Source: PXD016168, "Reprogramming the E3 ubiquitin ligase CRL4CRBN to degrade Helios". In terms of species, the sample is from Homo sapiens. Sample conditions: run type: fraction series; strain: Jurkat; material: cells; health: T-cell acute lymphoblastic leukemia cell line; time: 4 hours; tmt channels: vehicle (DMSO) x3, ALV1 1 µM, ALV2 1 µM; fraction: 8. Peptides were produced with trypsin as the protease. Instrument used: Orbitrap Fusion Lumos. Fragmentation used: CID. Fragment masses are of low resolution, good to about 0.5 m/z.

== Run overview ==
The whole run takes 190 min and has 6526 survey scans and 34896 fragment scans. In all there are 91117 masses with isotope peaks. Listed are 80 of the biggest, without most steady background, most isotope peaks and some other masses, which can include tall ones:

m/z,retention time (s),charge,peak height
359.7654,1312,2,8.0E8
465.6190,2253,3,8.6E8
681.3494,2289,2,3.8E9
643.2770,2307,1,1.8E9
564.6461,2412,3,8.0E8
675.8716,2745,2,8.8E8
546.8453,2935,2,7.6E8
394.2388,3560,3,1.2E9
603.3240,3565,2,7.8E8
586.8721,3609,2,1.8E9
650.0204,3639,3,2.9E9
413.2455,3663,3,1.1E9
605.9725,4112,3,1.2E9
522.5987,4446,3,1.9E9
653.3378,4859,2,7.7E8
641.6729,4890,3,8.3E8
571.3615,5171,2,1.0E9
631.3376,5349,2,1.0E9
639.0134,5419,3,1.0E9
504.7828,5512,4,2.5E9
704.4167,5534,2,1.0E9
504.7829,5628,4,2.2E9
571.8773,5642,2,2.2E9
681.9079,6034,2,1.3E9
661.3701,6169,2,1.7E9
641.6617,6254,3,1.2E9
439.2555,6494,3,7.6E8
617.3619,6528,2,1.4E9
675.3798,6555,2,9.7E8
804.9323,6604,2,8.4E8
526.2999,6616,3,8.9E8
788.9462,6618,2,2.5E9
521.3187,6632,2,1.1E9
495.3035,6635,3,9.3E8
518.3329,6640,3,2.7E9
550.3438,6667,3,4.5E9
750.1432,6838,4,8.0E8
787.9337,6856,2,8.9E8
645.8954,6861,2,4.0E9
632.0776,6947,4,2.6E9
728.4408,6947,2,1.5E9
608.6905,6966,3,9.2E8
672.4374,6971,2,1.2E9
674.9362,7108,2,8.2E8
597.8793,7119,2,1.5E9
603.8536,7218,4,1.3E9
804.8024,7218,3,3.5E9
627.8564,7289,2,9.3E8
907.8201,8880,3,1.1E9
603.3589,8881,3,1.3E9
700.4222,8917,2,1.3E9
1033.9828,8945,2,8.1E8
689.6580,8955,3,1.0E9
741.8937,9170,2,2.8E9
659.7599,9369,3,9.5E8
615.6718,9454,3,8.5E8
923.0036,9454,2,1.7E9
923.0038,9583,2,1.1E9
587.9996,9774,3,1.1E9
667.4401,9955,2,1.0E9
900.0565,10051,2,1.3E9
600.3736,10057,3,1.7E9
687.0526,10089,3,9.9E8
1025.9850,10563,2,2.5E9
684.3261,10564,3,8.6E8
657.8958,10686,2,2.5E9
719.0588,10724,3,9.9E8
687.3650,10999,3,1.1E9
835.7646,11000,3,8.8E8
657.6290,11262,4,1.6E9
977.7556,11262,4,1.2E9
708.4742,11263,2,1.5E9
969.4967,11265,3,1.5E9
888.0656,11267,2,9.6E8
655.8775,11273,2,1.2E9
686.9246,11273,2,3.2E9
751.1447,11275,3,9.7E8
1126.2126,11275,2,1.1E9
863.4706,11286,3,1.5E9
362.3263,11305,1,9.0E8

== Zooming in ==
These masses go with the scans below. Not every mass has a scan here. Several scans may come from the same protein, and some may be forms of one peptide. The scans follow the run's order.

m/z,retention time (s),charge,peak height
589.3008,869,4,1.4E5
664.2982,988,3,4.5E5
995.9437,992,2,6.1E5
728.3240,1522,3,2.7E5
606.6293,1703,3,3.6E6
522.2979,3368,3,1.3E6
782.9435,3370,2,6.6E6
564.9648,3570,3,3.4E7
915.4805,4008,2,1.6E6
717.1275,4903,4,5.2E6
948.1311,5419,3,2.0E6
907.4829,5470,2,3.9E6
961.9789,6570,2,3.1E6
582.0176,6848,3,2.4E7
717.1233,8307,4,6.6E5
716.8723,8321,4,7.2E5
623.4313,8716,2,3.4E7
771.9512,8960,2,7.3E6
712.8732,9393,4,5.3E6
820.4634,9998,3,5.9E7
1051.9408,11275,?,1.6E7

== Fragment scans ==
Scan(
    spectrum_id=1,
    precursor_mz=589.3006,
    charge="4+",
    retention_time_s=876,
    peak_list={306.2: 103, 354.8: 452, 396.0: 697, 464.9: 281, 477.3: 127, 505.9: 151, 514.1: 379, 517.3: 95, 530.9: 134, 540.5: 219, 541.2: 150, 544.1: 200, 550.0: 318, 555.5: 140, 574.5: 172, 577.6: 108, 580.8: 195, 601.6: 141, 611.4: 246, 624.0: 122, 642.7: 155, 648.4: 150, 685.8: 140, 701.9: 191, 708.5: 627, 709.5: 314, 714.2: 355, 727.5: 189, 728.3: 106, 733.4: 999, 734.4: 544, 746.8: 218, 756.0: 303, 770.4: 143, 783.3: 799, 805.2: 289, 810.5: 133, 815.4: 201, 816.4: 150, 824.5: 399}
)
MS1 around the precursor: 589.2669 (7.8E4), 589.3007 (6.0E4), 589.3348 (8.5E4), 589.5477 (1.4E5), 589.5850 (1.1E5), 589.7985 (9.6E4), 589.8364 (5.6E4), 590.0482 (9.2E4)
Matched peaks:
m/z 611.4: y5
m/z 306.2: y5(2+)
m/z 708.5: y6
m/z 530.9: y10(2+)
m/z 477.3: b6(2+)
m/z 505.9: b7(2+)
m/z 555.5: b8(2+)
m/z 550.0: b14(3+)
m/z 709.5: y6 isotope
Plausible peptides:
* [TMT6plex]-NQDTQHGVANGASHPPPLER | probable, 90%

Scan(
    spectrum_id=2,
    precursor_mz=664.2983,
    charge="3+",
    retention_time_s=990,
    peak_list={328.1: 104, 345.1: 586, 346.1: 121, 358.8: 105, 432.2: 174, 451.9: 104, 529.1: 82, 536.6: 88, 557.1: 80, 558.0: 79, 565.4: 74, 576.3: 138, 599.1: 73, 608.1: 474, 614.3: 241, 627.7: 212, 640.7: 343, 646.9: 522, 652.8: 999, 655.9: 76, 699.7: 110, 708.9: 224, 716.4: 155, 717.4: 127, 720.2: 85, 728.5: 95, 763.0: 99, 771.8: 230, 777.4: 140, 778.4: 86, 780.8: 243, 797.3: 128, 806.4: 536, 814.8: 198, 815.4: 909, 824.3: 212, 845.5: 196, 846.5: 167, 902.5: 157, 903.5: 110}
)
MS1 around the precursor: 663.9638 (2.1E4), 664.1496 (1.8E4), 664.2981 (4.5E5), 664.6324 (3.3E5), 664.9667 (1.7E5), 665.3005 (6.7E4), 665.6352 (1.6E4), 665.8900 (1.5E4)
Matched peaks:
m/z 345.1: y3
m/z 432.2: y4
m/z 576.3: y6
m/z 720.2: y8
m/z 777.4: y9
m/z 716.4: b5
m/z 845.5: b6
m/z 902.5: b7
m/z 608.1: b11(2+)
m/z 328.1: y3-NH3
m/z 599.1: b11-H2O(2+)
m/z 655.9: b13-H2O(2+)
m/z 778.4: y9 isotope
m/z 903.5: b7 isotope
Plausible peptides:
* [TMT6plex]-SDQGVEGPGGTGGSGSSPND | probable, 90%

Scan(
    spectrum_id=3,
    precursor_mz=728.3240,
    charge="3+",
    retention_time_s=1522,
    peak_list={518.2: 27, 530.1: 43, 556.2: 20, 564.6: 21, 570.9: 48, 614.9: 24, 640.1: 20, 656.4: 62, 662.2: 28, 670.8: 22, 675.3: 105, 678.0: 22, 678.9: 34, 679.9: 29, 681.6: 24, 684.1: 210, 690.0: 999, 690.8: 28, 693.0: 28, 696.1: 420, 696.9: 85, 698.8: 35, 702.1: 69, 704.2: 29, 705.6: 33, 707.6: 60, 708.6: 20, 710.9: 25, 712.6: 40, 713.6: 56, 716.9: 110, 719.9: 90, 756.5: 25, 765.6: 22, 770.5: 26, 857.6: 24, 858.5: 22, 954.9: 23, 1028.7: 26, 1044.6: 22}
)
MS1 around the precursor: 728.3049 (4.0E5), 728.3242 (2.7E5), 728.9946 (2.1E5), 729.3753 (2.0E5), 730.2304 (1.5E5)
Matched peaks: none
Plausible peptides: none found

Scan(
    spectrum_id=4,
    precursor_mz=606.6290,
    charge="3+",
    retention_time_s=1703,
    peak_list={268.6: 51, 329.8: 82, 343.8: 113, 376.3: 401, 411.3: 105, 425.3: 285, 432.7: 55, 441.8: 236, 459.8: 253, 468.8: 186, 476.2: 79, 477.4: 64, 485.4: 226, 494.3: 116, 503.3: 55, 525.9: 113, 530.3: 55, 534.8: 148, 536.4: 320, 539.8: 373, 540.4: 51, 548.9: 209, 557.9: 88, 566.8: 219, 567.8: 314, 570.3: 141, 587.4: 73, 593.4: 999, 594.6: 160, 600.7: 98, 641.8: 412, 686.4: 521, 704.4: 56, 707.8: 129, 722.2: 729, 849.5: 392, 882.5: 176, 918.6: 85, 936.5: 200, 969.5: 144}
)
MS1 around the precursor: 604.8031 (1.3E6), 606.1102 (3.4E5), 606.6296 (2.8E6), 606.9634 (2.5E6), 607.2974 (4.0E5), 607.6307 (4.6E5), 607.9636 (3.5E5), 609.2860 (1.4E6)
Matched peaks:
m/z 376.3: y1
m/z 536.4: y2
m/z 268.6: y2(2+)
m/z 593.4: y3
m/z 882.5: y5
m/z 441.8: y5(2+)
m/z 969.5: y6
m/z 485.4: y6(2+)
m/z 566.8: y7(2+)
m/z 530.3: b2
m/z 587.4: b3
m/z 686.4: b4
m/z 343.8: b4(2+)
m/z 849.5: b5
m/z 425.3: b5(2+)
m/z 936.5: b6
m/z 468.8: b6(2+)
m/z 548.9: b7(2+)
m/z 641.8: b9(2+)
m/z 722.2: b10(2+)
m/z 704.4: y4-H2O
m/z 432.7: y5-H2O(2+)
m/z 476.2: y6-H2O(2+)
m/z 557.9: y7-H2O(2+)
m/z 459.8: b6-H2O(2+)
m/z 539.8: b7-H2O(2+)
m/z 600.7: precursor-H2O(3+)
m/z 594.6: y3 isotope
Plausible peptides:
* [TMT6plex]-HYGVYSC[Carbamidomethyl]EGC[Carbamidomethyl]K[TMT6plex] | secure, 99%

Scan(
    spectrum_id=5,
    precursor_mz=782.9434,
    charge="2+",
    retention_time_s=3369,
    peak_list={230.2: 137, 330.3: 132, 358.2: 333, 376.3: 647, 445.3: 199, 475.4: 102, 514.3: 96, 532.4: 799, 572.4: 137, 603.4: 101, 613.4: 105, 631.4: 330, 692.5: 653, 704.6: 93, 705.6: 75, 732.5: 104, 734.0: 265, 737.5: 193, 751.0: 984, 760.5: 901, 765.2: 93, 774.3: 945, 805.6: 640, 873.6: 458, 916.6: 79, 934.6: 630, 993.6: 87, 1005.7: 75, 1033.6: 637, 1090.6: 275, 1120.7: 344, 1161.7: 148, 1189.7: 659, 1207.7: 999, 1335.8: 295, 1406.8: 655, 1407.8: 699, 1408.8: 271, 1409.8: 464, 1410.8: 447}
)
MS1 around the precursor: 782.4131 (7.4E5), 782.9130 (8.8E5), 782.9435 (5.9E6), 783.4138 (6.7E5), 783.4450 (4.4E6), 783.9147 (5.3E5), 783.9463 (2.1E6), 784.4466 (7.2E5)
Matched peaks:
m/z 376.3: y1
m/z 475.4: y2
m/z 532.4: y3
m/z 692.5: y4
m/z 805.6: y5
m/z 934.6: y6
m/z 1033.6: y7
m/z 1120.7: y8
m/z 1207.7: y9
m/z 358.2: b1
m/z 445.3: b2
m/z 631.4: b4
m/z 760.5: b5
m/z 873.6: b6
m/z 1090.6: b8
m/z 1189.7: b9
m/z 916.6: y6-H2O
m/z 514.3: b3-H2O
m/z 613.4: b4-H2O
m/z 330.3: a1
m/z 603.4: a4
m/z 732.5: a5
m/z 1005.7: a7
m/z 1161.7: a9
m/z 774.3: precursor-H2O(2+)
Plausible peptides:
* [TMT6plex]-QSSVELC[Carbamidomethyl]GVK[TMT6plex] | secure, 99%

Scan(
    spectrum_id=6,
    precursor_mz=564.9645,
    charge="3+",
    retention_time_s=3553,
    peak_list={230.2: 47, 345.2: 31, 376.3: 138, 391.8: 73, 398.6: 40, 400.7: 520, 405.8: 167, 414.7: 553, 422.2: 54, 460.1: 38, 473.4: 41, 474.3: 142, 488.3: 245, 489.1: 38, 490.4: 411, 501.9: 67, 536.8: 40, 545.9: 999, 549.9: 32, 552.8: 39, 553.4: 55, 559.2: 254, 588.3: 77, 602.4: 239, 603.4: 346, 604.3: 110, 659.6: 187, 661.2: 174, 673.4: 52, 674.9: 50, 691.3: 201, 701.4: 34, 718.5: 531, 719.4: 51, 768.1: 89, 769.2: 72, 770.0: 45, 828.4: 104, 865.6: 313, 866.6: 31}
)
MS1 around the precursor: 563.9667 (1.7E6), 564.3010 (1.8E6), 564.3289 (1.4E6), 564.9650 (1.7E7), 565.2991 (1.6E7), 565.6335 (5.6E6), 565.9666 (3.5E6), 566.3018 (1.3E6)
Matched peaks:
m/z 376.3: y1
m/z 490.4: y2
m/z 603.4: y3
m/z 718.5: y4
m/z 865.6: y5
m/z 501.9: y6(2+)
m/z 674.9: y9(2+)
m/z 345.2: b1
m/z 691.3: b4
m/z 828.4: b5
m/z 414.7: b5(2+)
m/z 488.3: b6(2+)
m/z 602.4: b8(2+)
m/z 659.6: b9(2+)
m/z 473.4: y2-NH3
m/z 701.4: y4-NH3
m/z 673.4: b4-H2O
m/z 405.8: b5-H2O(2+)
m/z 559.2: precursor-H2O(3+)
m/z 719.4: y4 isotope
m/z 866.6: y5 isotope
Plausible peptides:
* [TMT6plex]-DVC[Carbamidomethyl]SHFDLNK[TMT6plex] | secure, 99%

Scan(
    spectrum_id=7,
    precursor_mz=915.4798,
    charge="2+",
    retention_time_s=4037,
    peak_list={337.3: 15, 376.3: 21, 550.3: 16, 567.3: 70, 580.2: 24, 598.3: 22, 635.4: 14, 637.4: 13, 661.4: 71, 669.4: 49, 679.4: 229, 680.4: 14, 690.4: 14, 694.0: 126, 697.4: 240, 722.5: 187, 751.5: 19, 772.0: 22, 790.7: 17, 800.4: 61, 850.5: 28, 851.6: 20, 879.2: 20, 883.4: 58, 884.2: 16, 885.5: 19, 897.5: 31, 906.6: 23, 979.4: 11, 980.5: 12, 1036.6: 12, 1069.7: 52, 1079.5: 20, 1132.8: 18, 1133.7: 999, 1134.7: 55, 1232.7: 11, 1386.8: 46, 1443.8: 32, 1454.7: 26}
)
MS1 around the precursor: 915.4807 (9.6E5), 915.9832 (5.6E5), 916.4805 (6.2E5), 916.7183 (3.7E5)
Matched peaks:
m/z 376.3: y1
m/z 751.5: y4
m/z 850.5: y5
m/z 1036.6: y7
m/z 1133.7: y8
m/z 567.3: y8(2+)
m/z 1386.8: y11
m/z 694.0: y11(2+)
m/z 1443.8: y12
m/z 722.5: y12(2+)
m/z 772.0: y13(2+)
m/z 800.4: y14(2+)
m/z 598.3: b7
m/z 697.4: b8
m/z 980.5: b11
m/z 1079.5: b12
m/z 1454.7: b15
m/z 580.2: b7-H2O
m/z 679.4: b8-H2O
m/z 669.4: a8
m/z 906.6: precursor-H2O(2+)
m/z 1134.7: y8 isotope
Plausible peptides:
* TEGVGPGVPGEVEM[Oxidation]VK[TMT6plex] | secure, 99%

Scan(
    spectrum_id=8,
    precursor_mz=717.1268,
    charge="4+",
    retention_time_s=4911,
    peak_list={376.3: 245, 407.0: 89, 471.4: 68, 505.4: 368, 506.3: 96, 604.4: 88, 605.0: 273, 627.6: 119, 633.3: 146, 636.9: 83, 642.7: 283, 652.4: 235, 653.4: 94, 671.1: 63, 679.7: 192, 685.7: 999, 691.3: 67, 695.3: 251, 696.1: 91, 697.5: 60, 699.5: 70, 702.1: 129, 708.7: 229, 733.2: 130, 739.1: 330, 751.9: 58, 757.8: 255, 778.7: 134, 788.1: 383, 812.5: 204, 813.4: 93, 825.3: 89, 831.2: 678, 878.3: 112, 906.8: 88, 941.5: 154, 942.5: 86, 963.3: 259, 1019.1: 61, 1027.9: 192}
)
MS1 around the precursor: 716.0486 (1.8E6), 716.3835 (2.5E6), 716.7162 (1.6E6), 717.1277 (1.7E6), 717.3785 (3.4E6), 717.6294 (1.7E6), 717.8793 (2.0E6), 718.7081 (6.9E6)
Matched peaks:
m/z 376.3: y1
m/z 505.4: y2
m/z 652.4: y3
m/z 812.5: y4
m/z 407.0: y4(2+)
m/z 941.5: y5
m/z 471.4: y5(2+)
m/z 671.1: b7(2+)
m/z 878.3: b11(2+)
m/z 906.8: b12(2+)
m/z 963.3: b13(2+)
m/z 642.7: b13(3+)
m/z 1027.9: b14(2+)
m/z 685.7: b14(3+)
m/z 739.1: b15(3+)
m/z 788.1: b16(3+)
m/z 831.2: b17(3+)
m/z 506.3: y2 isotope
m/z 653.4: y3 isotope
m/z 813.4: y4 isotope
m/z 942.5: y5 isotope
Plausible peptides:
* [TMT6plex]-K[TMT6plex]HDIM[Oxidation]IQENGNGLEC[Carbamidomethyl]FEK[TMT6plex] | probable, 90%

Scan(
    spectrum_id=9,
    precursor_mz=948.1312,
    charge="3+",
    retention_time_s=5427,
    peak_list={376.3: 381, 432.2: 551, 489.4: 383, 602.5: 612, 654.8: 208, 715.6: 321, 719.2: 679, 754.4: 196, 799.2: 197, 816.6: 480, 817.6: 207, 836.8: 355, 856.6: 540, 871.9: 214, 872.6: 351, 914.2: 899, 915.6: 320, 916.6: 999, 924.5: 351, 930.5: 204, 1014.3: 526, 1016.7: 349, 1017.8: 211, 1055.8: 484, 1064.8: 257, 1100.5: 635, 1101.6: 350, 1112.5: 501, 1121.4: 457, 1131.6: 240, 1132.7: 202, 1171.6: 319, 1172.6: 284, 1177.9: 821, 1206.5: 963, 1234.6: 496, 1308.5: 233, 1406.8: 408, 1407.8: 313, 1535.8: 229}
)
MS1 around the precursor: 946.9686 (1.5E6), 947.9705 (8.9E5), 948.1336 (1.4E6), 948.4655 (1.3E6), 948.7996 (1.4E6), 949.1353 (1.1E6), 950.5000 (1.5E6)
Matched peaks:
m/z 376.3: y1
m/z 489.4: y2
m/z 602.5: y3
m/z 715.6: y4
m/z 816.6: y5
m/z 1016.7: y7
m/z 1131.6: y8
m/z 1406.8: y10
m/z 836.8: y12(2+)
m/z 871.9: y13(2+)
m/z 1206.5: y20(2+)
m/z 432.2: b2
m/z 754.4: b6
m/z 1100.5: b9
m/z 1171.6: b10
m/z 1308.5: b11
m/z 654.8: b11(2+)
m/z 719.2: b12(2+)
m/z 799.2: b13(2+)
m/z 856.6: b14(2+)
m/z 914.2: b15(2+)
m/z 1014.3: b17(2+)
m/z 1064.8: b18(2+)
m/z 1121.4: b19(2+)
m/z 1177.9: y19(2+) or b20(2+)
m/z 817.6: y5 isotope
m/z 1017.8: y7 isotope
m/z 1101.6: b9 isotope
m/z 1132.7: y8 isotope
m/z 1172.6: b10 isotope
m/z 1407.8: y10 isotope
Plausible peptides:
* [TMT6plex]-SDGPPAAC[Carbamidomethyl]DAHQC[Carbamidomethyl]DDAETILLK[TMT6plex] | secure, 99%

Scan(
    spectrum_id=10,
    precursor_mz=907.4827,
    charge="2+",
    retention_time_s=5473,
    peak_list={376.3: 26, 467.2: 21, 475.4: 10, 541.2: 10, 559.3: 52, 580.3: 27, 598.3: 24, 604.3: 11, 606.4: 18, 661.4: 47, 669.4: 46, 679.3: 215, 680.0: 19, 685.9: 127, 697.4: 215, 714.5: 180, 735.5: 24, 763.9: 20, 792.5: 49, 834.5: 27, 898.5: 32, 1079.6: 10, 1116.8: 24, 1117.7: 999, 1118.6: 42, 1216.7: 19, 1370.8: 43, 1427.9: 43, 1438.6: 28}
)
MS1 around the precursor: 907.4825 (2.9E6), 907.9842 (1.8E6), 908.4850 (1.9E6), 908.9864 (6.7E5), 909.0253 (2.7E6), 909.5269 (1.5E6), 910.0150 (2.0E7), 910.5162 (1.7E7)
Against scan 7, the neutral mass is about 15.99 Da lighter. Shared peaks include scan 7's b7, b8, b12 and y1. Shifted by that mass, divided by the ion's charge: that scan's b15 to 1438.6, y4 to 735.5, y5 to 834.5, y8 to 1117.7, y8(2+) to 559.3.
Matched peaks:
m/z 376.3: y1
m/z 475.4: y2
m/z 606.4: y3
m/z 735.5: y4
m/z 834.5: y5
m/z 1117.7: y8
m/z 559.3: y8(2+)
m/z 1216.7: y9
m/z 1370.8: y11
m/z 685.9: y11(2+)
m/z 1427.9: y12
m/z 714.5: y12(2+)
m/z 792.5: y14(2+)
m/z 541.2: b6
m/z 598.3: b7
m/z 697.4: b8
m/z 1079.6: b12
m/z 1438.6: b15
m/z 580.3: b7-H2O
m/z 679.3: b8-H2O
m/z 669.4: a8
m/z 898.5: precursor-H2O(2+)
m/z 1118.6: y8 isotope
Plausible peptides:
* TEGVGPGVPGEVEMVK[TMT6plex] | secure, 99%

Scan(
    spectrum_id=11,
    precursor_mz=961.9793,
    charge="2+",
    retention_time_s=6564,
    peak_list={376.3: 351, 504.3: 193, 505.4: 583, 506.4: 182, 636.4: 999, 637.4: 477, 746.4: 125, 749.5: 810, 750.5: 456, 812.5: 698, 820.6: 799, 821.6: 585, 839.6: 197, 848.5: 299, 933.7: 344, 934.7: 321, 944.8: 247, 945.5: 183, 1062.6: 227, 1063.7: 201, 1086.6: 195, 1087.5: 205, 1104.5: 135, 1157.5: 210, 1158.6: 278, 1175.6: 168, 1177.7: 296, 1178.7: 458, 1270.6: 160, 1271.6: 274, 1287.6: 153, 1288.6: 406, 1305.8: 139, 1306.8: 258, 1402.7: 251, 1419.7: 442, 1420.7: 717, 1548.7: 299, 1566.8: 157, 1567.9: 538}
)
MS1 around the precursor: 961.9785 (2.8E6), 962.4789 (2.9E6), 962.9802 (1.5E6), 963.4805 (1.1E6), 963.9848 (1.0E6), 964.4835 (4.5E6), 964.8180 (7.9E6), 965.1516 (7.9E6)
Matched peaks:
m/z 376.3: y1
m/z 505.4: y2
m/z 636.4: y3
m/z 749.5: y4
m/z 820.6: y5
m/z 933.7: y6
m/z 1062.6: y7
m/z 1177.7: y8
m/z 1305.8: y9
m/z 1419.7: y10
m/z 1566.8: y11
m/z 504.3: b4
m/z 746.4: b6
m/z 1287.6: b11
m/z 1402.7: y10-NH3
m/z 1086.6: b9-NH3
m/z 1157.5: b10-NH3
m/z 1270.6: b11-NH3
m/z 506.4: y2 isotope
m/z 637.4: y3 isotope
m/z 750.5: y4 isotope
Plausible peptides:
* NNQFNQDELALMEK[TMT6plex] | secure, 99%

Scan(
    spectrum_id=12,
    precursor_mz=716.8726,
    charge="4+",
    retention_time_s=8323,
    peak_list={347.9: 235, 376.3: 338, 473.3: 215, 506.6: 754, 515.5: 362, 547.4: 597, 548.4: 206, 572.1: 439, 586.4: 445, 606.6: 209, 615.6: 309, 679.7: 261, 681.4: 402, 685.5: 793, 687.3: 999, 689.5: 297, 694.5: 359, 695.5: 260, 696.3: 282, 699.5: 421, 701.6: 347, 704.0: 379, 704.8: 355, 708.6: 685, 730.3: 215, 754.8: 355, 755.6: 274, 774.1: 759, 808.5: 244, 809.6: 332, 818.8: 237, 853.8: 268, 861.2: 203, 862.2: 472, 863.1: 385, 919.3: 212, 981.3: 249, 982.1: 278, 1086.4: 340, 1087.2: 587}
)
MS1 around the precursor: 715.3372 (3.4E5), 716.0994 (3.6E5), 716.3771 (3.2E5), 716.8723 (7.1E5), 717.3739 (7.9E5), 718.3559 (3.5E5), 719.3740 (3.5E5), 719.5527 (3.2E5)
Matched peaks:
m/z 376.3: y1
m/z 547.4: y3
m/z 694.5: y4
m/z 347.9: y4(2+)
m/z 704.0: y10(2+)
m/z 754.8: y11(2+)
m/z 818.8: y12(2+)
m/z 862.2: y13(2+)
m/z 515.5: b7(2+)
m/z 572.1: b8(2+)
m/z 615.6: b9(2+)
m/z 679.7: b10(2+)
m/z 730.3: b11(2+)
m/z 981.3: b15(2+)
m/z 1086.4: b17(2+)
m/z 473.3: y2-NH3
m/z 548.4: y3 isotope
Plausible peptides:
* [TMT6plex]-HYDLLSALSQTSYHDPIM[Oxidation]GNK[TMT6plex] | probable, 90%

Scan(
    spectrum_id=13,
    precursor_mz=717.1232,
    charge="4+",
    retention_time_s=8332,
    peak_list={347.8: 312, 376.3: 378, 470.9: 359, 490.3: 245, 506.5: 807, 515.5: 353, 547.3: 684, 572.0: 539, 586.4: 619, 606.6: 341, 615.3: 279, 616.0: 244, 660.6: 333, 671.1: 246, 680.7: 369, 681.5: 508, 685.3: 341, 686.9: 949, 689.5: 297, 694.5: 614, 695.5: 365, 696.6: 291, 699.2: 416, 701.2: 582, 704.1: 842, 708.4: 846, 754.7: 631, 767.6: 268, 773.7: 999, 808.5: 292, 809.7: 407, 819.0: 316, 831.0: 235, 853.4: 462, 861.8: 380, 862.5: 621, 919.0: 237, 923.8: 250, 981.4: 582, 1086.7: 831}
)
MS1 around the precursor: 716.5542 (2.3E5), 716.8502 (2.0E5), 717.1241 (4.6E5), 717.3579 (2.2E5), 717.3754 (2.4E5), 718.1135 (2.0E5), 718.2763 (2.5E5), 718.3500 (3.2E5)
Matched peaks:
m/z 376.3: y1
m/z 490.3: y2
m/z 547.3: y3
m/z 694.5: y4
m/z 660.6: y9(2+)
m/z 704.1: y10(2+)
m/z 754.7: y11(2+)
m/z 861.8: y13(2+)
m/z 515.5: b7(2+)
m/z 572.0: b8(2+)
m/z 615.3: b9(2+)
m/z 923.8: b14(2+)
m/z 981.4: b15(2+)
m/z 686.9: b16(3+)
m/z 773.7: b12(2+) or b18(3+)
m/z 695.5: y4 isotope
Plausible peptides:
* [TMT6plex]-HYDLLSALSQTSYHDPIM[Oxidation]GNK[TMT6plex] isolated at M+1 | probable, 95%

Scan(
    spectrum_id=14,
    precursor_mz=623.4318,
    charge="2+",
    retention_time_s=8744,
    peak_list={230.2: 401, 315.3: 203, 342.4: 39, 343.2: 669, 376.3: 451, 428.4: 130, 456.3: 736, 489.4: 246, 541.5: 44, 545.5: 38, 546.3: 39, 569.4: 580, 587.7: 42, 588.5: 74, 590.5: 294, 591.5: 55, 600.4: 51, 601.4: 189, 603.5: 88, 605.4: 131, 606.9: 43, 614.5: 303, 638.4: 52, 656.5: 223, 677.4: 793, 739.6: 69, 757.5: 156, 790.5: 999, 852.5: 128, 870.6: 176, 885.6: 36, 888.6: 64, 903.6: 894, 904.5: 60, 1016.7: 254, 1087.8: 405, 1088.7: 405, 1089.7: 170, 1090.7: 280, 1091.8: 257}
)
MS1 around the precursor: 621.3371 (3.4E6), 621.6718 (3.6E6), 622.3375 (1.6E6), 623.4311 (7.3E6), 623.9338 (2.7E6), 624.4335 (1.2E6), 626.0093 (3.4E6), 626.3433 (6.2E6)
Matched peaks:
m/z 376.3: y1
m/z 489.4: y2
m/z 590.5: y3
m/z 677.4: y4
m/z 790.5: y5
m/z 903.6: y6
m/z 343.2: b1
m/z 456.3: b2
m/z 569.4: b3
m/z 656.5: b4
m/z 757.5: b5
m/z 870.6: b6
m/z 885.6: y6-H2O
m/z 638.4: b4-H2O
m/z 739.6: b5-H2O
m/z 852.5: b6-H2O
m/z 315.3: a1
m/z 428.4: a2
m/z 541.5: a3
m/z 614.5: precursor-H2O(2+)
m/z 591.5: y3 isotope
m/z 904.5: y6 isotope
Plausible peptides:
* [TMT6plex]-LILSTLK[TMT6plex] | uncertain, 40%
* [TMT6plex]-ILLSTLK[TMT6plex] | uncertain, 40%
* [TMT6plex]-LLISTLK[TMT6plex] | outside chance, 15%
The sequence fits with Ile and with Leu.

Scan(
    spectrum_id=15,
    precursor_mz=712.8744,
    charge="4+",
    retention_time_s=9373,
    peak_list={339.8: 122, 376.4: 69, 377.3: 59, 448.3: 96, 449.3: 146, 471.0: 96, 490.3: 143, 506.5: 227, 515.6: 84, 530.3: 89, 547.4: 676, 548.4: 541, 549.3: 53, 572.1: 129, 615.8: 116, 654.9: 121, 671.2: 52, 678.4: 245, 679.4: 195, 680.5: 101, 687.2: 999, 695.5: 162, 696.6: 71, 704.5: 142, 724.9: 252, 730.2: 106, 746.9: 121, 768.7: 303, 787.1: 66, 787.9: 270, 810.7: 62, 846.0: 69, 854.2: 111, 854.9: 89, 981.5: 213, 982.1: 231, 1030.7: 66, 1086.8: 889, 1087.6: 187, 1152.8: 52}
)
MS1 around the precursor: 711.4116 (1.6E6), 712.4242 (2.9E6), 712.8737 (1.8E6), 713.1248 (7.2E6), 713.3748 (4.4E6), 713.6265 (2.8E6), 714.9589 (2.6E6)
Against scan 12, this peptide measures about 15.99 Da lighter. The peaks in common include that scan's b7(2+), b8(2+), b11(2+), y1 and y3. Shifted by that mass, divided by the ion's charge: that scan's y4 to 678.4, y4(2+) to 339.8, y12(2+) to 810.7, y13(2+) to 854.2.
Matched peaks:
m/z 376.4: y1
m/z 490.3: y2
m/z 547.4: y3
m/z 678.4: y4
m/z 339.8: y4(2+)
m/z 810.7: y12(2+)
m/z 854.2: y13(2+)
m/z 530.3: b2
m/z 515.6: b7(2+)
m/z 572.1: b8(2+)
m/z 730.2: b11(2+)
m/z 854.9: b13(2+)
m/z 787.1: b19(3+)
m/z 846.0: b13-H2O(2+)
Plausible peptides:
* [TMT6plex]-HYDLLSALSQTSYHDPIMGNK[TMT6plex] | secure, 99%

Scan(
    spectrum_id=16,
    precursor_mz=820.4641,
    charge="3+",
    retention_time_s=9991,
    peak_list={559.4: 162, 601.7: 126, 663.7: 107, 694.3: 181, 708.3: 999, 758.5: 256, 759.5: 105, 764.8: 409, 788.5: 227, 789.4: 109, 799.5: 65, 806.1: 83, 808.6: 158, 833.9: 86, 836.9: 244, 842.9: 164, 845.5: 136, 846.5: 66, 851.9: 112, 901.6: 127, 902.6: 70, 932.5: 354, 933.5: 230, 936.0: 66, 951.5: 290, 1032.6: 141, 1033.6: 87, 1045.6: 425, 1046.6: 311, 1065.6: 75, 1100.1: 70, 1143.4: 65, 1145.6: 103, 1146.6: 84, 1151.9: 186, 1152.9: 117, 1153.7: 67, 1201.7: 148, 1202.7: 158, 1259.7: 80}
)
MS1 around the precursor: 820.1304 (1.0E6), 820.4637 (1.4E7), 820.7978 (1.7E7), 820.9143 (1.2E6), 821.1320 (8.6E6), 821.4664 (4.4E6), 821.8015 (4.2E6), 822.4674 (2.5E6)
Matched peaks:
m/z 1259.7: y9
m/z 764.8: y11(2+)
m/z 808.6: y12(2+)
m/z 799.5: y12-H2O(2+)
Plausible peptides:
* [TMT6plex]-EQEEVSRLIDELQTAIK[TMT6plex] | uncertain, 55%
* something unlisted | uncertain, 45%

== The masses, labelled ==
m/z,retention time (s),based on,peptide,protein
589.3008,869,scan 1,[TMT6plex]-NQDTQHGVANGASHPPPLER,FRYL
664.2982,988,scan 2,[TMT6plex]-SDQGVEGPGGTGGSGSSPND,RXRB
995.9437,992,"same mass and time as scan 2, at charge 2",[TMT6plex]-SDQGVEGPGGTGGSGSSPND,RXRB
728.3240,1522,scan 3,not assigned,-
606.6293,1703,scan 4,[TMT6plex]-HYGVYSC[Carbamidomethyl]EGC[Carbamidomethyl]K[TMT6plex],RXRB (or a close relative)
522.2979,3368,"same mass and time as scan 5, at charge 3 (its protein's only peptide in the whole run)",[TMT6plex]-QSSVELC[Carbamidomethyl]GVK[TMT6plex],DDX59 (rests on one peptide)
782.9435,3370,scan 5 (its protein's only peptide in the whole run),[TMT6plex]-QSSVELC[Carbamidomethyl]GVK[TMT6plex],DDX59 (rests on one peptide)
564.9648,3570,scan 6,[TMT6plex]-DVC[Carbamidomethyl]SHFDLNK[TMT6plex],URB1
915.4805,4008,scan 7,TEGVGPGVPGEVEM[Oxidation]VK[TMT6plex],MAPK3
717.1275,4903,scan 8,[TMT6plex]-K[TMT6plex]HDIM[Oxidation]IQENGNGLEC[Carbamidomethyl]FEK[TMT6plex],PPAT
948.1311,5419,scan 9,[TMT6plex]-SDGPPAAC[Carbamidomethyl]DAHQC[Carbamidomethyl]DDAETILLK[TMT6plex],URB1
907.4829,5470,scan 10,TEGVGPGVPGEVEMVK[TMT6plex],MAPK3
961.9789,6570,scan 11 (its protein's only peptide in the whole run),NNQFNQDELALMEK[TMT6plex],TNFAIP8 (rests on one peptide)
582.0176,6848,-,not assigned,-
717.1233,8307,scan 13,[TMT6plex]-HYDLLSALSQTSYHDPIM[Oxidation]GNK[TMT6plex] isolated at M+1,FRYL
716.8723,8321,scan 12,[TMT6plex]-HYDLLSALSQTSYHDPIM[Oxidation]GNK[TMT6plex],FRYL
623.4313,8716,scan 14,[TMT6plex]-LILSTLK[TMT6plex] (I or L uncertain),URB1 (or a close relative)
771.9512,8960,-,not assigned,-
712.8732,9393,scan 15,[TMT6plex]-HYDLLSALSQTSYHDPIMGNK[TMT6plex],FRYL
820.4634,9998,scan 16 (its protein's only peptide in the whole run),[TMT6plex]-EQEEVSRLIDELQTAIK[TMT6plex] (uncertain),"DCDC1, if the peptide is right (rests on one peptide)"
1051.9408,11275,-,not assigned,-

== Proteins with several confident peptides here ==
- Scans 1, 12, 13 and 15: 2 peptides of Protein furry homolog-like (FRYL, O94915). These scans cover residues 658-677 and 1887-1907 of its 3013 residues.
- Scans 2 and 4: 2 peptides of Retinoic acid receptor RXR-beta (RXRB, P28702). These scans cover residues 216-226 and 315-334 of its 533 residues. 1 of the peptides could also come from a close relative.
- Scans 6, 9 and 14: 3 peptides of Nucleolar pre-ribosomal-associated protein 1 (URB1, O60287). These scans cover residues 167-176, 242-248 and 534-555 of its 2271 residues. 1 of the peptides could also come from a close relative.